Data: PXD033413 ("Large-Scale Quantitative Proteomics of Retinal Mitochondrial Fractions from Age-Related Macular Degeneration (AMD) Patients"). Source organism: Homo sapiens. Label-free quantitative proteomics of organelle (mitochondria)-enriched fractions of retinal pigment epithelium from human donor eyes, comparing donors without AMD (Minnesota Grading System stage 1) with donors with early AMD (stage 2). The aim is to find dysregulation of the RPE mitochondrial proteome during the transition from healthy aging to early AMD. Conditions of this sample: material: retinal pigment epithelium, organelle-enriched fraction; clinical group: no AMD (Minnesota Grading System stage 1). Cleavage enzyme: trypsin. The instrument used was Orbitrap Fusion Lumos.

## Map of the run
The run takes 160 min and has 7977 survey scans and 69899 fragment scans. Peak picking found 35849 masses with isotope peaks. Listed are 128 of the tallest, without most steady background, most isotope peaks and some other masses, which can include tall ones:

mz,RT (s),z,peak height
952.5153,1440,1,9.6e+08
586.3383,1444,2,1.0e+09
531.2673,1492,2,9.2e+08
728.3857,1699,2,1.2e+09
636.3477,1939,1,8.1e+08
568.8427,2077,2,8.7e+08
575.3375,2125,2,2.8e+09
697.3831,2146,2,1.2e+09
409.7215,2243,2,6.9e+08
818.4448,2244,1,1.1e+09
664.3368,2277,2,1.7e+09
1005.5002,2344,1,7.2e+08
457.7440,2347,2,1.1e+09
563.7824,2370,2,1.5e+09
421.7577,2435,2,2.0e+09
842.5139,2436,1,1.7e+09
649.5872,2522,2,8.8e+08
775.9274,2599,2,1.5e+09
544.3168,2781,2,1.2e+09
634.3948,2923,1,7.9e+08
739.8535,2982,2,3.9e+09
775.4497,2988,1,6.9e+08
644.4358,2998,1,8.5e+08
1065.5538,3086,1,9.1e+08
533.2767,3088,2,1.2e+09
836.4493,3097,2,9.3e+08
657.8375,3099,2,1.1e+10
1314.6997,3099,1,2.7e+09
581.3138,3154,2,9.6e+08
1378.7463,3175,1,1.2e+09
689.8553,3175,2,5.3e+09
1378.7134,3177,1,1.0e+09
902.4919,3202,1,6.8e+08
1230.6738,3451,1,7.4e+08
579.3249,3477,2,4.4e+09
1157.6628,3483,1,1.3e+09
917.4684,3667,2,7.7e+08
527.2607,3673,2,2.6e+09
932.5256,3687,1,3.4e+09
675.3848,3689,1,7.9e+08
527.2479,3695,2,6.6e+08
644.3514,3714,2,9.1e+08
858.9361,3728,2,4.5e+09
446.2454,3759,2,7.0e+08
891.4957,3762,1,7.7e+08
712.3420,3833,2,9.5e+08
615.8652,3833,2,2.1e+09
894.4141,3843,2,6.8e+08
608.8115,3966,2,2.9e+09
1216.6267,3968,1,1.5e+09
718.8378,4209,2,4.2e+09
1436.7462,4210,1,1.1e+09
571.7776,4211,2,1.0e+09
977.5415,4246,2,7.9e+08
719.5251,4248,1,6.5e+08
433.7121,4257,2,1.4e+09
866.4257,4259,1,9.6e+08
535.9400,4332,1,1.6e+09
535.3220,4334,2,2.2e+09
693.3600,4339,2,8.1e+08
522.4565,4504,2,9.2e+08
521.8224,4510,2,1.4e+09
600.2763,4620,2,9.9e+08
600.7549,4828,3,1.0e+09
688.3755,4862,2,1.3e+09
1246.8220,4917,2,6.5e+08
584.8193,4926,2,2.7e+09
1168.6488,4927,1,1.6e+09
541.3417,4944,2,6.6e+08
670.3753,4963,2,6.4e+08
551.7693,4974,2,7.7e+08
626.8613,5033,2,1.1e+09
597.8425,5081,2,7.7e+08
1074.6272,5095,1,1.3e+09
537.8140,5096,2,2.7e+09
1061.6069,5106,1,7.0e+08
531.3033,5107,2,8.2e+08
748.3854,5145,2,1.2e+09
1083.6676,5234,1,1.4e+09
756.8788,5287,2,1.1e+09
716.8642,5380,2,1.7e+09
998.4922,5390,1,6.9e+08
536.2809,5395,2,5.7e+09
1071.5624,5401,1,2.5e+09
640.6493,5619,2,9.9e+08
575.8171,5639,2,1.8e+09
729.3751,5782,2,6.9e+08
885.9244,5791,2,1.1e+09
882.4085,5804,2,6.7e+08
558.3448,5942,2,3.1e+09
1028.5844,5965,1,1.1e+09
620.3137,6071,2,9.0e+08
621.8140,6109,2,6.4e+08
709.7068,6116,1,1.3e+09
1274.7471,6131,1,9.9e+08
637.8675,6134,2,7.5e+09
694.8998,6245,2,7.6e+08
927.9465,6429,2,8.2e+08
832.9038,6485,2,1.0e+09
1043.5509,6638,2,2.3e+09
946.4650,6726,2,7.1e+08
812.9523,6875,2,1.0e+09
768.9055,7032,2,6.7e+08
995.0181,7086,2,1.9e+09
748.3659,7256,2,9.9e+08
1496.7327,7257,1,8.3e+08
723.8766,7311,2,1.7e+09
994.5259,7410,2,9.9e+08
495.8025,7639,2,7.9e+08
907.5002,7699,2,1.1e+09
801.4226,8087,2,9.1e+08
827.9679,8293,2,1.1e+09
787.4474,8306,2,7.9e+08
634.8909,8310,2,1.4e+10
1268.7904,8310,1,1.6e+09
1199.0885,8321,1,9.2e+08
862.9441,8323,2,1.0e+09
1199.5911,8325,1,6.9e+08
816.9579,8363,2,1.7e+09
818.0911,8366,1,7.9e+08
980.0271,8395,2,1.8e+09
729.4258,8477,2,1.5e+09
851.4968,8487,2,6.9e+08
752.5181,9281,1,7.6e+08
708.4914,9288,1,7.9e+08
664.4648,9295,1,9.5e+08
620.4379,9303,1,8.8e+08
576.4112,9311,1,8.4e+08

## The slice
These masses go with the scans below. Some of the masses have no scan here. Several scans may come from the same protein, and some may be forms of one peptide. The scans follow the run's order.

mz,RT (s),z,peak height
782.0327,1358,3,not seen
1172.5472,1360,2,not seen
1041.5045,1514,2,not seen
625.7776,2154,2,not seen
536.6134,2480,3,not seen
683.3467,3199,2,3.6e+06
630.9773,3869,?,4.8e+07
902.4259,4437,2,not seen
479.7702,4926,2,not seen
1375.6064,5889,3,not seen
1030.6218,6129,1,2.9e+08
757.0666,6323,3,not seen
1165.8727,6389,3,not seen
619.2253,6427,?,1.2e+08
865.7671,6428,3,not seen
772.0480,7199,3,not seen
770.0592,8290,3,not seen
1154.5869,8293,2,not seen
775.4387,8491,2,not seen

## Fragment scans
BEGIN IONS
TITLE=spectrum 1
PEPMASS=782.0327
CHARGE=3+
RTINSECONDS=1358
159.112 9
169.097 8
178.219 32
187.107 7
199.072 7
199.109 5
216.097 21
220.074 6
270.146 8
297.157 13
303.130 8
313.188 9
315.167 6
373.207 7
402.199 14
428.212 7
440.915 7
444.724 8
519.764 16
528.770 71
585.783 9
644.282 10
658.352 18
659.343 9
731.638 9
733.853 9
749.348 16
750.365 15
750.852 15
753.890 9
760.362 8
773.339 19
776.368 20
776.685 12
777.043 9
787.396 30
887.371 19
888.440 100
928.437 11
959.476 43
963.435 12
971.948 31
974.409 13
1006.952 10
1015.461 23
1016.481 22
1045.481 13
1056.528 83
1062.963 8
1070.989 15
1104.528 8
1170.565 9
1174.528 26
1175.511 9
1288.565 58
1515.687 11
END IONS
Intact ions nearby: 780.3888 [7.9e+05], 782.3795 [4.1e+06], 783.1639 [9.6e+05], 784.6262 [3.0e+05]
Putative peptide: VSQSPSKDSEENPATEERPEK [almost certain]
Source protein: Syntaxin-18 (STX18, Q9P2W9)
Fragment annotation: a2 (159.112), b2-H2O (169.097), b2 (187.107), int. SQ (216.097), int. PAT (270.146), b3-H2O (297.157), int. SQS (303.130), int. PSK (313.188), b3 (315.167), y3 (373.207), b4 (402.199), int. PSKD (428.212), y7²⁺ (444.724), y9-H2O²⁺ (519.764), y9²⁺ (528.770), y10²⁺ (585.783), y5 (658.352), y13-H2O²⁺ (749.348), parent-NH3³⁺ (776.368), y6 (787.396), y7 (888.440), y8 (959.476), y17-NH3²⁺ (963.435), y17²⁺ (971.948), y18-NH3²⁺ (1006.952), y18²⁺ (1015.461), b10 (1045.481), y9 (1056.528), y19-NH3²⁺ (1070.989), y10 (1170.565), b11 (1174.528), b12 (1288.565), y13 (1515.687)

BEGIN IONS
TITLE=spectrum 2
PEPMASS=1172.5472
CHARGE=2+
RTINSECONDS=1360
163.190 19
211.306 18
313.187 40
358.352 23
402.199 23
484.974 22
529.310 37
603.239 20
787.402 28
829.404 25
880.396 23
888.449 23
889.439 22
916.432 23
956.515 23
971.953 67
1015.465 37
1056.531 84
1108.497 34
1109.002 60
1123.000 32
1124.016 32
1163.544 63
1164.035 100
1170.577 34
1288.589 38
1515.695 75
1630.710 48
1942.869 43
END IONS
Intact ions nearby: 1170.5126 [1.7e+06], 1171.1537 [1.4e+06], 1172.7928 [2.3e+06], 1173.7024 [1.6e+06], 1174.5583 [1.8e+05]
Same neutral mass as scan 1, at another charge and at about the same time. The peaks in common include scan 1's b12, y6, y7, y9, y10, y13, y17²⁺ and y18²⁺.
Putative peptide: VSQSPSKDSEENPATEERPEK [almost certain]
Source protein: Syntaxin-18 (STX18, Q9P2W9)
Fragment annotation: int. PSK (313.187), b4 (402.199), y4 (529.310), y6 (787.402), b8 (829.404), y7 (888.449), b9 (916.432), y17²⁺ (971.953), y18²⁺ (1015.465), y9 (1056.531), y20²⁺ (1123.000), parent-H2O²⁺ (1163.544), parent-NH3²⁺ (1164.035), y10 (1170.577), b12 (1288.589), y13 (1515.695), y14 (1630.710), y17 (1942.869)

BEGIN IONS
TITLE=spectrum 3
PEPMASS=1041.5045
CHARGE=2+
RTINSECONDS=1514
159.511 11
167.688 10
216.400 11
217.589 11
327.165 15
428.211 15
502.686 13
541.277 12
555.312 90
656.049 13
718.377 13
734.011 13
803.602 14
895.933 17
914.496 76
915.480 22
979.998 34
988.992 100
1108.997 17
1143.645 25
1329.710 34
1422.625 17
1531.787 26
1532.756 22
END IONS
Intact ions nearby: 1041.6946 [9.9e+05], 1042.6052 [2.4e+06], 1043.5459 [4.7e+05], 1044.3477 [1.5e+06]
Putative peptide: none found

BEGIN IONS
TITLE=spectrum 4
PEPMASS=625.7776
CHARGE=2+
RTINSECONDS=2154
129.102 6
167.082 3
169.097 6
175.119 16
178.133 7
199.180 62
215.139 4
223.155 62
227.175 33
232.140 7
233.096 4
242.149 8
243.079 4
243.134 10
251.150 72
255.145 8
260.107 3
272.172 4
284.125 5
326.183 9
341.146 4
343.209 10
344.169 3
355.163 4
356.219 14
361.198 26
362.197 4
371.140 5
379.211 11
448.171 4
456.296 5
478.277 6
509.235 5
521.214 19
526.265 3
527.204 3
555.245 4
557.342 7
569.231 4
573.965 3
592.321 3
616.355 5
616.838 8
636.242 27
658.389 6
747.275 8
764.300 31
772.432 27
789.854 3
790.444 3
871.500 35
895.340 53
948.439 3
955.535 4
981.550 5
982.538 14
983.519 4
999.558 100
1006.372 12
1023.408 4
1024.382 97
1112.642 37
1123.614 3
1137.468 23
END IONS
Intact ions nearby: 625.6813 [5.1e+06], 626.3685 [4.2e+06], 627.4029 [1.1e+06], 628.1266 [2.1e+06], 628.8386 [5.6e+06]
Putative peptide: ILEMQN(deam)C(cam)EGR [almost certain]
Source protein: Inositol polyphosphate 5-phosphatase K (INPP5K, Q9BT40)
Fragment annotation: y1 (175.119), a2 (199.180), int. LE-CO (215.139), b2 (227.175), y2 (232.140), int. LE (243.134), int. MQ (260.107), b3 (356.219), y7²⁺ (448.171), y4 (521.214), y9²⁺ (569.231), y5 (636.242), y6-NH3 (747.275), y6 (764.300), y7 (895.340), y8-H2O (1006.372), y8 (1024.382), y9 (1137.468)

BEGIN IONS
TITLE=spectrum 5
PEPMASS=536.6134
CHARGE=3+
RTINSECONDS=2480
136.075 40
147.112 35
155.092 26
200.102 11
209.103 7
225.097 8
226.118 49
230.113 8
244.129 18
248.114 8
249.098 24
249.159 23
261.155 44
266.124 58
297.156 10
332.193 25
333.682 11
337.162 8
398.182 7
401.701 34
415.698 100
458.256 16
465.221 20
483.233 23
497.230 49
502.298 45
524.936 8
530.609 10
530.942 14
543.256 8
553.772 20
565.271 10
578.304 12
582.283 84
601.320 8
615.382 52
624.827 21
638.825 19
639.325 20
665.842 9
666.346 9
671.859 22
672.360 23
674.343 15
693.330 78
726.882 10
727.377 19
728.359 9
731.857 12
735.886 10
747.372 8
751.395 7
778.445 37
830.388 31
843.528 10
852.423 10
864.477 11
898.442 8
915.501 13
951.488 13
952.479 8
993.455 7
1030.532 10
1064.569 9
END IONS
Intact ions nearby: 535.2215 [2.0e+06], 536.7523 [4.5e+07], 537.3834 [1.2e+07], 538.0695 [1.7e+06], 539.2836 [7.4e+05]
Putative peptide: HQAQIDHYLGLANK [almost certain]
Source protein: Reticulon-4 (RTN4, Q9NQC3)
Fragment annotation: Y immonium (136.075), y1 (147.112), int. QA (200.102), y2-NH3 (244.129), b2-H2O (248.114), b2-NH3 (249.098), y2 (261.155), b2 (266.124), y3 (332.193), b3 (337.162), b7²⁺ (415.698), y8²⁺ (458.256), b4 (465.221), b8²⁺ (497.230), y5 (502.298), parent-H2O³⁺ (530.609), parent-NH3³⁺ (530.942), b9²⁺ (553.772), b5 (578.304), b10²⁺ (582.283), y6 (615.382), b11²⁺ (638.825), b11²⁺+i (639.325), y12²⁺ (671.859), y12²⁺+i (672.360), b12²⁺ (674.343), b6 (693.330), y13-H2O²⁺ (726.882), y13-NH3²⁺ (727.377), y13²⁺ (735.886), y7 (778.445), b7 (830.388), y8 (915.501), b8 (993.455), y9 (1030.532)

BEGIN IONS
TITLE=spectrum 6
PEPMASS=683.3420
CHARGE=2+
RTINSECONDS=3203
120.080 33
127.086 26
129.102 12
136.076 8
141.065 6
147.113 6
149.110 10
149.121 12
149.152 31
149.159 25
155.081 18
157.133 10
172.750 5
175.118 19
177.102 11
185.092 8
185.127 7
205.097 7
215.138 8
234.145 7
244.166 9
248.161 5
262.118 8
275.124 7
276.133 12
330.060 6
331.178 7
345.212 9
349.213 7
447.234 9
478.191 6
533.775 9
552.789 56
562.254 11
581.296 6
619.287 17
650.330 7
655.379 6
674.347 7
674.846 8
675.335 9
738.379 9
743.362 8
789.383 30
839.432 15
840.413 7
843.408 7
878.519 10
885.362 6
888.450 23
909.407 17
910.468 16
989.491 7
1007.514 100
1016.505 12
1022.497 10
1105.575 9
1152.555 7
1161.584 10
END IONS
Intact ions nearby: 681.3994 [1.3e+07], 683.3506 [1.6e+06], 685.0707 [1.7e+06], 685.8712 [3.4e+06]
Putative peptide: GFGPPATNQFTTK [almost certain]
Source protein: Receptor-type tyrosine-protein phosphatase mu (PTPRM, P28827)
Fragment annotation: F immonium (120.080), y1-H2O (129.102), y1 (147.113), a2 (177.102), b2 (205.097), y2 (248.161), b3 (262.118), y3 (349.213), y10²⁺ (552.789), y11²⁺ (581.296), parent-H2O²⁺ (674.347), parent-H2O²⁺+i (674.846), y6 (738.379), y7 (839.432), y8 (910.468), y9-H2O (989.491), y9 (1007.514), y11 (1161.584)

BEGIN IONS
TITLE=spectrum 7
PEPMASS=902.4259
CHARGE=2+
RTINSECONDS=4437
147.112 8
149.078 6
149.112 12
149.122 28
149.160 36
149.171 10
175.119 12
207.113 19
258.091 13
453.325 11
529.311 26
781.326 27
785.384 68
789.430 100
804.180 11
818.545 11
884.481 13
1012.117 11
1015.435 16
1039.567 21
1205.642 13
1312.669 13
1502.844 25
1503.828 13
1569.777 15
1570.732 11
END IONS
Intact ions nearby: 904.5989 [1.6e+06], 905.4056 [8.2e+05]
Putative peptide: SFPC(cam)GSEHLPYPLGSR [highly likely]
Source protein: Plexin-B2 (PLXNB2, O15031)
Fragment annotation: y1 (175.119), a2 (207.113), int. PC(cam) (258.091), y5 (529.311), y14²⁺ (785.384), y7 (789.430), b9 (1015.435), y9 (1039.567), y12 (1312.669)

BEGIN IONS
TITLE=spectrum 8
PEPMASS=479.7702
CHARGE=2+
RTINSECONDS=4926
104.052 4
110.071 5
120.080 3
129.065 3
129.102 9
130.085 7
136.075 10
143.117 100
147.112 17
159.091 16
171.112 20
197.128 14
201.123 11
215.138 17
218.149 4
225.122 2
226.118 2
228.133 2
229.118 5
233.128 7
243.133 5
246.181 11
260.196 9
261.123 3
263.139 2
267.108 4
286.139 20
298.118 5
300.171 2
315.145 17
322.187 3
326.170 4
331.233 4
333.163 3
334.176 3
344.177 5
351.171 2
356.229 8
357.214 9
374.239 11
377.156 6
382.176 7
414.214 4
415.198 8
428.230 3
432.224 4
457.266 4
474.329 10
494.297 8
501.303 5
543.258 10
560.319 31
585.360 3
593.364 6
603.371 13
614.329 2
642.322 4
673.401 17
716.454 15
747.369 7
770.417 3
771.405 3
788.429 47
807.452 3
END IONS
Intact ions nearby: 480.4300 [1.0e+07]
Putative peptide: LGGWTSPLK [highly likely]
Source protein: Protein SPMIP7 (SPMIP7, A4D263)
Fragment annotation: y1-H2O (129.102), y1-NH3 (130.085), a2 (143.117), y1 (147.112), W immonium (159.091), b2 (171.112), b3 (228.133), y2 (260.196), int. TSP (286.139), b4 (414.214), y7-H2O (770.417), y7-NH3 (771.405), y7 (788.429)

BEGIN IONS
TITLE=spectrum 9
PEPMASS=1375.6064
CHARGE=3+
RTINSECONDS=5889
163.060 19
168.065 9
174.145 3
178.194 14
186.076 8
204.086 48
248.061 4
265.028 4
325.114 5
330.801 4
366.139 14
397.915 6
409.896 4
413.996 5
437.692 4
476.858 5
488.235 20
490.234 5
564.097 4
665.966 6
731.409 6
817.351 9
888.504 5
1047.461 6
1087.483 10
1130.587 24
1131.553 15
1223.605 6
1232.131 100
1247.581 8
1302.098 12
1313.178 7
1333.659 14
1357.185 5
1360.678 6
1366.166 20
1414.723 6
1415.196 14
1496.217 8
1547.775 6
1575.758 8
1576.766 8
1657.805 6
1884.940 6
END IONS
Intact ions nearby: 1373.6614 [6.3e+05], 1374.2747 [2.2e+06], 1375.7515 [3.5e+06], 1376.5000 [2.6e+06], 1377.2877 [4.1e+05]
Putative peptide: DRSPEEYGITVISQPLN(HexNAc2Hex9)LTK [highly likely]
Source protein: Retinal-specific phospholipid-transporting ATPase ABCA4 (ABCA4, P78363)
Fragment annotation: ox HexNAc-2H2O (168.065), ox HexNAc-H2O (186.076), ox HexNAc (204.086), ox HexHexNAc (366.139), b9 (1047.461), Y0²⁺ (1130.587), Y1²⁺ (1232.131), b11 (1247.581), Y2²⁺ (1333.659), b12 (1360.678), Y3²⁺ (1414.723), a14 (1547.775), b14 (1575.758), Y5²⁺ (1576.766)

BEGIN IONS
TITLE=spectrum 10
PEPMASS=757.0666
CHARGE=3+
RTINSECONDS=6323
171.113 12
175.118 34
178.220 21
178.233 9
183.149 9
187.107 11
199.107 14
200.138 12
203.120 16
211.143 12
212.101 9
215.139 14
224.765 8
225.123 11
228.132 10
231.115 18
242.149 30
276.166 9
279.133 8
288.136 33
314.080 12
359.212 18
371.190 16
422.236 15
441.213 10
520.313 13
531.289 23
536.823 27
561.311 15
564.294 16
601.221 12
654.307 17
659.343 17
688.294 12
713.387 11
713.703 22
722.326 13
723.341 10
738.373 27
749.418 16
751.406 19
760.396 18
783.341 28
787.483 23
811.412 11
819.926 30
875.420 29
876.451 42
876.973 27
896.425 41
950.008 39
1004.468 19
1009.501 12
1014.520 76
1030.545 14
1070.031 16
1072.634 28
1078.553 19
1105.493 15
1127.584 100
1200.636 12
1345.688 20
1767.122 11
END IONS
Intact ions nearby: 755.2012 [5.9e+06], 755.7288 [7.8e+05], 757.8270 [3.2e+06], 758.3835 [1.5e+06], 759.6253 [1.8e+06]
Putative peptide: IQEFIHRPSMQDLLWVTR [almost certain]
Source protein: Retinal-specific phospholipid-transporting ATPase ABCA4 (ABCA4, P78363)
Fragment annotation: y1 (175.118), b2-NH3 (225.123), b2 (242.149), y2 (276.166), b3 (371.190), y4 (561.311), y12²⁺ (751.406), y6 (787.483), y13-NH3²⁺ (811.412), y13²⁺ (819.926), y15²⁺ (950.008), y16²⁺ (1014.520), y17-NH3²⁺ (1070.031), y17²⁺ (1078.553), y11 (1345.688)

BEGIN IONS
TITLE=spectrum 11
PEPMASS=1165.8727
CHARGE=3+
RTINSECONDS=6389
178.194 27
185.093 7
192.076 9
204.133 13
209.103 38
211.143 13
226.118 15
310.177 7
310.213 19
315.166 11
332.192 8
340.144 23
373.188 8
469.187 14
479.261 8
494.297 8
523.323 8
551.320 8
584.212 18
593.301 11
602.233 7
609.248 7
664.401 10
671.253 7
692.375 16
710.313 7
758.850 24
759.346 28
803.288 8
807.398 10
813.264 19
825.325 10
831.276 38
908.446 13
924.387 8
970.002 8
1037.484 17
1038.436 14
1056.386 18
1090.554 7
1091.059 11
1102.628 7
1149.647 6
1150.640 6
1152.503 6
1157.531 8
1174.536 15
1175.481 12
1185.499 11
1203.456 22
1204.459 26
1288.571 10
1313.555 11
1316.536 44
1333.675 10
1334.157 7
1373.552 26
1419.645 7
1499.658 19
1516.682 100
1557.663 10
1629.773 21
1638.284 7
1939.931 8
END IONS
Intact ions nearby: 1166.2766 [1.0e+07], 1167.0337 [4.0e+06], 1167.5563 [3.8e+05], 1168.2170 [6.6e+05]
Putative peptide: AHMEDSC(cam)PQFLGPSPLVIPMNHETDVNFQGK [almost certain]
Source protein: Plexin-B2 (PLXNB2, O15031)
Fragment annotation: int. PS (185.093), y2 (204.133), b2 (209.103), int. PL (211.143), int. PQ (226.118), int. PLV (310.213), y3-NH3 (315.166), y3 (332.192), b3 (340.144), int. PQF (373.188), b4 (469.187), y4 (479.261), int. PSPLV (494.297), b5 (584.212), y5 (593.301), b10²⁺ (602.233), int. PMNHE (609.248), b6 (671.253), y6 (692.375), y12²⁺ (710.313), y13²⁺ (758.850), y13²⁺+i (759.346), y7 (807.398), b7-H2O (813.264), b7 (831.276), y8 (908.446), y17²⁺ (970.002), y9 (1037.484), b9 (1056.386), y20²⁺ (1090.554), y20²⁺+i (1091.059), y10-NH3 (1157.531), y10 (1174.536), b10 (1203.456), b10+i (1204.459), y11 (1288.571), b11 (1316.536), b12 (1373.552), y12 (1419.645), y13-NH3 (1499.658), y13 (1516.682), b14 (1557.663), y14 (1629.773)

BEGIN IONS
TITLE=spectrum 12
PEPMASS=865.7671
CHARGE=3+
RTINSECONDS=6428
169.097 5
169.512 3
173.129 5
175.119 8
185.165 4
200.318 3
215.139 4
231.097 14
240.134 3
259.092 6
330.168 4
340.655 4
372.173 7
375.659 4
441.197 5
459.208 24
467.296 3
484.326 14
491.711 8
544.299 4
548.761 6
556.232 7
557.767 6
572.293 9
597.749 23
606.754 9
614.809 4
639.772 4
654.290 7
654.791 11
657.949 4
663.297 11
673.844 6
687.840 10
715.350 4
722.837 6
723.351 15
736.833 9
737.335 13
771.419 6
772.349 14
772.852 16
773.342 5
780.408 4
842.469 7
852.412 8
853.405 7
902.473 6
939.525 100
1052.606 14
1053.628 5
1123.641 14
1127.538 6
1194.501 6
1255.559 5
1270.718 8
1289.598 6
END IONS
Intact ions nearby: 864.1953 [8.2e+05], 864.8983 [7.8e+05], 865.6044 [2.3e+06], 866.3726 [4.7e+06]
Putative peptide: RRGSSGS(ph)VDETLFALPAASEPVIR [about even]; alternatively RRGS(ph)SGSVDETLFALPAASEPVIR [less likely]; alternatively RRGSS(ph)GSVDETLFALPAASEPVIR [less likely]
Source protein: Reticulon-4 (RTN4, Q9NQC3)
Fragment annotation for the first candidate: int. PA (169.097), y1 (175.119), int. TL (215.139), int. ET (231.097), int. PAA (240.134), b7-H2O²⁺ (375.659), int. DETL (459.208), y4-NH3 (467.296), y4 (484.326), b9²⁺ (491.711), b5 (544.299), b10²⁺ (556.232), b11-H3PO4²⁺ (557.767), b11-H2O²⁺ (597.749), b11²⁺ (606.754), b12-H2O²⁺ (654.290), b12-NH3²⁺ (654.791), b12²⁺ (663.297), b13-H3PO4²⁺ (687.840), b14-H3PO4²⁺ (723.351), b13²⁺ (736.833), b13²⁺+i (737.335), b14²⁺ (772.349), b14²⁺+i (772.852), y8 (842.469), y9 (939.525), y10 (1052.606), y11 (1123.641), b11-H2O (1194.501), y12 (1270.718)

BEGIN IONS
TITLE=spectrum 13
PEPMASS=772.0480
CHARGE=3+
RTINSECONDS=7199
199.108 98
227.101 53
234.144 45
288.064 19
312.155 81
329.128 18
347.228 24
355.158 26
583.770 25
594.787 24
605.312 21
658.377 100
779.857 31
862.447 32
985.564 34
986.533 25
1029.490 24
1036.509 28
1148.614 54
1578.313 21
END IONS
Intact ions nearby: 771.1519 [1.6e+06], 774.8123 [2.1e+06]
Putative peptide: PEQNANFLDHYLDVPVDLSK [highly likely]
Source protein: Lon protease homolog, mitochondrial (LONP1, P36776)
Fragment annotation: a2 (199.108), b2 (227.101), y2 (234.144), int. DVP (312.155), y3 (347.228), b3 (355.158), b10²⁺ (583.770), y6 (658.377), y9 (985.564), y10 (1148.614)

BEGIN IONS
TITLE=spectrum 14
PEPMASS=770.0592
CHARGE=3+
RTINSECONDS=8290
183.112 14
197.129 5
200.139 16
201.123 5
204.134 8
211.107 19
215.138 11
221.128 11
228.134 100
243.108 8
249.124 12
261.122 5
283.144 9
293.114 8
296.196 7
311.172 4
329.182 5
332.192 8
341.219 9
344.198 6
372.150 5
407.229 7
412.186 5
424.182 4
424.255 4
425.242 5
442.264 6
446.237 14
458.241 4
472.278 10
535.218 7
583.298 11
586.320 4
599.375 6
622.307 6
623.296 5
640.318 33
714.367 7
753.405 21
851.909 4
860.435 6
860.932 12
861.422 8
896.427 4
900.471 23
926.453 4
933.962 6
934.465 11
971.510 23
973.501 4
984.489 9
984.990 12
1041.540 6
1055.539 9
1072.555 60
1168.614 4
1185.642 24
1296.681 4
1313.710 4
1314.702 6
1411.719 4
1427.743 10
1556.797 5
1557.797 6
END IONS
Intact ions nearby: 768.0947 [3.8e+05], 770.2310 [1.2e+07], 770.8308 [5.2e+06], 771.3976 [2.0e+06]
Putative peptide: LNITFYENQITAFLGHNGAGK [almost certain]
Source protein: Retinal-specific phospholipid-transporting ATPase ABCA4 (ABCA4, P78363)
Fragment annotation: int. IT-H2O (197.129), a2 (200.139), y2 (204.134), b2-NH3 (211.107), int. IT (215.138), int. TF-CO (221.128), b2 (228.134), int. NQ (243.108), int. TF (249.124), int. YE (293.114), int. NIT-H2O (311.172), int. NIT (329.182), y4 (332.192), b3 (341.219), int. ENQ (372.150), int. TFY (412.186), b4-H2O (424.255), b4-NH3 (425.242), b4 (442.264), y5 (446.237), int. YENQ (535.218), y6 (583.298), y7-NH3 (623.296), y7 (640.318), y14²⁺ (714.367), y8 (753.405), y16-NH3²⁺ (851.909), y16²⁺ (860.435), y16²⁺+i (860.932), y9 (900.471), y17²⁺ (933.962), y17²⁺+i (934.465), y10 (971.510), y18²⁺ (984.489), y18²⁺+i (984.990), y11-NH3 (1055.539), y11 (1072.555), y12-NH3 (1168.614), y12 (1185.642), y13-NH3 (1296.681), y13 (1313.710), y14 (1427.743), y15 (1556.797), y15+i (1557.797)

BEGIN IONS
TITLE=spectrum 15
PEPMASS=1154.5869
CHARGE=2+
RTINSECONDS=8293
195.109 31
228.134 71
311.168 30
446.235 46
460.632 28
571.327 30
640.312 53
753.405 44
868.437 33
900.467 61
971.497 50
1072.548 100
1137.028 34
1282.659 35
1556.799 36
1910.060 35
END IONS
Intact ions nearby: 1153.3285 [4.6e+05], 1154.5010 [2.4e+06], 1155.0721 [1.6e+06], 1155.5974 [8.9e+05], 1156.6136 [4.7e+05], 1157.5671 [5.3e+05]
The same neutral mass as scan 14, in a different charge state and at about the same time. Shared peaks include that scan's b2, y5, y7, y8, y9, y10, y11 and y15.
Putative peptide: LNITFYENQITAFLGHNGAGK [highly likely]
Source protein: Retinal-specific phospholipid-transporting ATPase ABCA4 (ABCA4, P78363)
Fragment annotation: b2 (228.134), y5 (446.235), b5-H2O (571.327), y7 (640.312), y8 (753.405), y9 (900.467), y10 (971.497), y11 (1072.548), y15 (1556.799)

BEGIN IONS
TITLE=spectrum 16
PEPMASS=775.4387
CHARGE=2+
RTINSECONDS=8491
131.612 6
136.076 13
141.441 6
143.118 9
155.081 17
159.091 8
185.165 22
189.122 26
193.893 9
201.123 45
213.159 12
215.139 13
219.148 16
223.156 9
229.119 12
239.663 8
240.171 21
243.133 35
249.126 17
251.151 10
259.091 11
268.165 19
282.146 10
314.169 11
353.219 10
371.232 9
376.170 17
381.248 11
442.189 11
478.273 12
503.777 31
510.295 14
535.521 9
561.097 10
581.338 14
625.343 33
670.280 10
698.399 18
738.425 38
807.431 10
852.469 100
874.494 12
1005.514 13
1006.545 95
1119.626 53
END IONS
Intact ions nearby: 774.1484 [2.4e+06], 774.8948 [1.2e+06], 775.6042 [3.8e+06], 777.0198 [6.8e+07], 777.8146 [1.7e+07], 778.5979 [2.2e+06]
Putative peptide: HINLFLNPGILEAV [almost certain]
Source protein: Inositol 1,4,5-trisphosphate-gated calcium channel ITPR1 (ITPR1, Q14643)
Fragment annotation: int. PG (155.081), y2 (189.122), int. LE-CO (215.139), a2 (223.156), int. LE (243.133), b2 (251.151), int. PGI (268.165), int. LEA (314.169), int. PGIL (381.248), b4 (478.273), b9²⁺ (503.777), b5 (625.343), y7 (698.399), b6 (738.425), b7 (852.469), b9 (1006.545), b10 (1119.626)

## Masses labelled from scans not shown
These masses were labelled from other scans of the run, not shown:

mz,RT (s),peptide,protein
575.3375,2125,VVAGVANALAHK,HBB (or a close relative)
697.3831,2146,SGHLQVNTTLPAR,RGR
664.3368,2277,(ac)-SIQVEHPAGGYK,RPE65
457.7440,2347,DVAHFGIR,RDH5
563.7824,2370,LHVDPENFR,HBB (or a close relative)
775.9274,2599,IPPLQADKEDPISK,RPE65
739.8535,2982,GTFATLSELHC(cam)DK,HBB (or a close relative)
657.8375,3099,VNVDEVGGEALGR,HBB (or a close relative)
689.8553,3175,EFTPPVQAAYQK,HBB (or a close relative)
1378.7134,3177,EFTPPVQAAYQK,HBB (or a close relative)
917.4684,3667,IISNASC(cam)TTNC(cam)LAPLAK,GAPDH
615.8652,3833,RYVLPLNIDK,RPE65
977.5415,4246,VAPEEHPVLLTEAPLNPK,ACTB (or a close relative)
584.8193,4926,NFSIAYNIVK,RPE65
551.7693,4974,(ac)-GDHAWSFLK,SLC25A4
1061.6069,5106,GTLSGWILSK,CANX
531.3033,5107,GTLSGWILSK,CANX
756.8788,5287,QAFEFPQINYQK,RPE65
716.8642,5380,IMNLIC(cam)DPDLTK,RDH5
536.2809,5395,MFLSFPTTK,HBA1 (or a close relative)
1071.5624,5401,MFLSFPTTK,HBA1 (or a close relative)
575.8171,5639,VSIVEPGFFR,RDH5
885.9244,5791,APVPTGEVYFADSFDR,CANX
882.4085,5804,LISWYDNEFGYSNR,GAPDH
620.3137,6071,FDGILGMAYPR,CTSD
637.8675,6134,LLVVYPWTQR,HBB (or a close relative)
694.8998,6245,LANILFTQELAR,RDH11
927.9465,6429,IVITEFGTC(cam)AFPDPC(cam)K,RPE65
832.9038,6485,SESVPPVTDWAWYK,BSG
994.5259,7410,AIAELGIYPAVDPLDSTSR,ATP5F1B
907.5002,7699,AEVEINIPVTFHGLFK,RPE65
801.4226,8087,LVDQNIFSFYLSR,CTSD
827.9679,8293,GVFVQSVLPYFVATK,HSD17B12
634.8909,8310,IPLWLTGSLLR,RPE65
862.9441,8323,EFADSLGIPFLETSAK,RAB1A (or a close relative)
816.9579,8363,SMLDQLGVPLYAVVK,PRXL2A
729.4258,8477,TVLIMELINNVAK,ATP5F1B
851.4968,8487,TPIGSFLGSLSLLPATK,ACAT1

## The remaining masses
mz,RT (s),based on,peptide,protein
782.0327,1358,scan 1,VSQSPSKDSEENPATEERPEK,STX18
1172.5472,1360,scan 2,VSQSPSKDSEENPATEERPEK,STX18
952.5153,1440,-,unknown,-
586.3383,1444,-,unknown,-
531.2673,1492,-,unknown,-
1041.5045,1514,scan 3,unknown,-
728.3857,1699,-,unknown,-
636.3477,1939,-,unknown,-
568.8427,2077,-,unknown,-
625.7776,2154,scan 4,ILEMQN(deam)C(cam)EGR,INPP5K
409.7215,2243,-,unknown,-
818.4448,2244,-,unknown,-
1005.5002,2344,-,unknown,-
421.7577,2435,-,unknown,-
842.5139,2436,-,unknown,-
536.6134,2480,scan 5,HQAQIDHYLGLANK,RTN4
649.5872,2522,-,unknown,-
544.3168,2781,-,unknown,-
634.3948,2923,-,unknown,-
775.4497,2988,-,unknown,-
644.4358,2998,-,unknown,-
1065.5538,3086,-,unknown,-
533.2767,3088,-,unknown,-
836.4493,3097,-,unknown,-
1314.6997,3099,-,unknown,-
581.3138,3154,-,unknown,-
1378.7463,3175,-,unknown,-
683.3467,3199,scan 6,GFGPPATNQFTTK,PTPRM
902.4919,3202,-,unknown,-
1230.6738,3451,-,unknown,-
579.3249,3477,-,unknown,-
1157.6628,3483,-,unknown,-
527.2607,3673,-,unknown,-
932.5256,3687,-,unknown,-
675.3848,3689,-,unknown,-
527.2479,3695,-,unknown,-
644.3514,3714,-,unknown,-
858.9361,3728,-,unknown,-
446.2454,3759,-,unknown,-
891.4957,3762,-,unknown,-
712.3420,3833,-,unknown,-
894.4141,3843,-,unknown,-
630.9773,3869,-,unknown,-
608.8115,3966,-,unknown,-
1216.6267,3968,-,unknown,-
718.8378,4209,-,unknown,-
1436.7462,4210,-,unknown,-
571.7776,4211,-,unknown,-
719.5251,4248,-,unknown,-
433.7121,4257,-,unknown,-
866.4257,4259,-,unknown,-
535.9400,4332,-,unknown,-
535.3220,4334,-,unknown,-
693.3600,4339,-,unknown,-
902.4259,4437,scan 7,SFPC(cam)GSEHLPYPLGSR,PLXNB2
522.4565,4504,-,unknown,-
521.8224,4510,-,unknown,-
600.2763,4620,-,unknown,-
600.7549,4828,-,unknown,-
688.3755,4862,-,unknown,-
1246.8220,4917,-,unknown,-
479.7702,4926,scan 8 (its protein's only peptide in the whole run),LGGWTSPLK,SPMIP7 (rests on one peptide)
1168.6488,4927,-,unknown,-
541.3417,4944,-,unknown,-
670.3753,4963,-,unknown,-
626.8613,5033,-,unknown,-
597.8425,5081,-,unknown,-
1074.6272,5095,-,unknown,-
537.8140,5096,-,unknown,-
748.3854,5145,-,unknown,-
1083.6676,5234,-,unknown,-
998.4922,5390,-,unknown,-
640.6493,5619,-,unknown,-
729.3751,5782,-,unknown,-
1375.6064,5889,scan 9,DRSPEEYGITVISQPLN(HexNAc2Hex9)LTK,ABCA4
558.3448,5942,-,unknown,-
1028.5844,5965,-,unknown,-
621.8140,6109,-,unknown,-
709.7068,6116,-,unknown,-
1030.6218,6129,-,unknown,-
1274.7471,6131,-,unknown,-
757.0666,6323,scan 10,IQEFIHRPSMQDLLWVTR,ABCA4
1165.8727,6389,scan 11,AHMEDSC(cam)PQFLGPSPLVIPMNHETDVNFQGK,PLXNB2
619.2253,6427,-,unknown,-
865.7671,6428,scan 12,RRGSSGS(ph)VDETLFALPAASEPVIR (site uncertain),RTN4
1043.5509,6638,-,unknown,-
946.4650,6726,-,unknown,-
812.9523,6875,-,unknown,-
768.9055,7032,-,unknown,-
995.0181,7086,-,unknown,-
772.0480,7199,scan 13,PEQNANFLDHYLDVPVDLSK,LONP1
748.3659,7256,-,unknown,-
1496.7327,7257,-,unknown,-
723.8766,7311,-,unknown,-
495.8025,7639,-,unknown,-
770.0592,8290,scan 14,LNITFYENQITAFLGHNGAGK,ABCA4
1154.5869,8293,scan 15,LNITFYENQITAFLGHNGAGK,ABCA4
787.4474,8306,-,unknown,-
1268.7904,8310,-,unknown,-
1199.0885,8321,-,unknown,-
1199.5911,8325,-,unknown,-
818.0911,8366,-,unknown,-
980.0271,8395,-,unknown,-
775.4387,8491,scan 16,HINLFLNPGILEAV,ITPR1
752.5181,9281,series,"likely a PEG-type polymer or detergent, one of a series 44.026 Da apart in neutral mass",-
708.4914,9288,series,"likely a PEG-type polymer or detergent, one of a series 44.026 Da apart in neutral mass",-
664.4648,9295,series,"likely a PEG-type polymer or detergent, one of a series 44.026 Da apart in neutral mass",-
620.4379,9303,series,"likely a PEG-type polymer or detergent, one of a series 44.026 Da apart in neutral mass",-
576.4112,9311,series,"likely a PEG-type polymer or detergent, one of a series 44.026 Da apart in neutral mass",-

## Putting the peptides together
- Scans 5 and 12: 2 peptides of Reticulon-4 (RTN4, Q9NQC3). These scans cover residues 178-201 and 1158-1171 of its 1192 residues.
- Scans 7 and 11: 2 peptides of Plexin-B2 (PLXNB2, O15031). These scans cover residues 361-376 and 660-690 of its 1838 residues.
- Scans 9, 10, 14 and 15: 3 peptides of Retinal-specific phospholipid-transporting ATPase ABCA4 (ABCA4, P78363). These scans cover residues 284-301, 949-969 and 1646-1665 of its 2273 residues.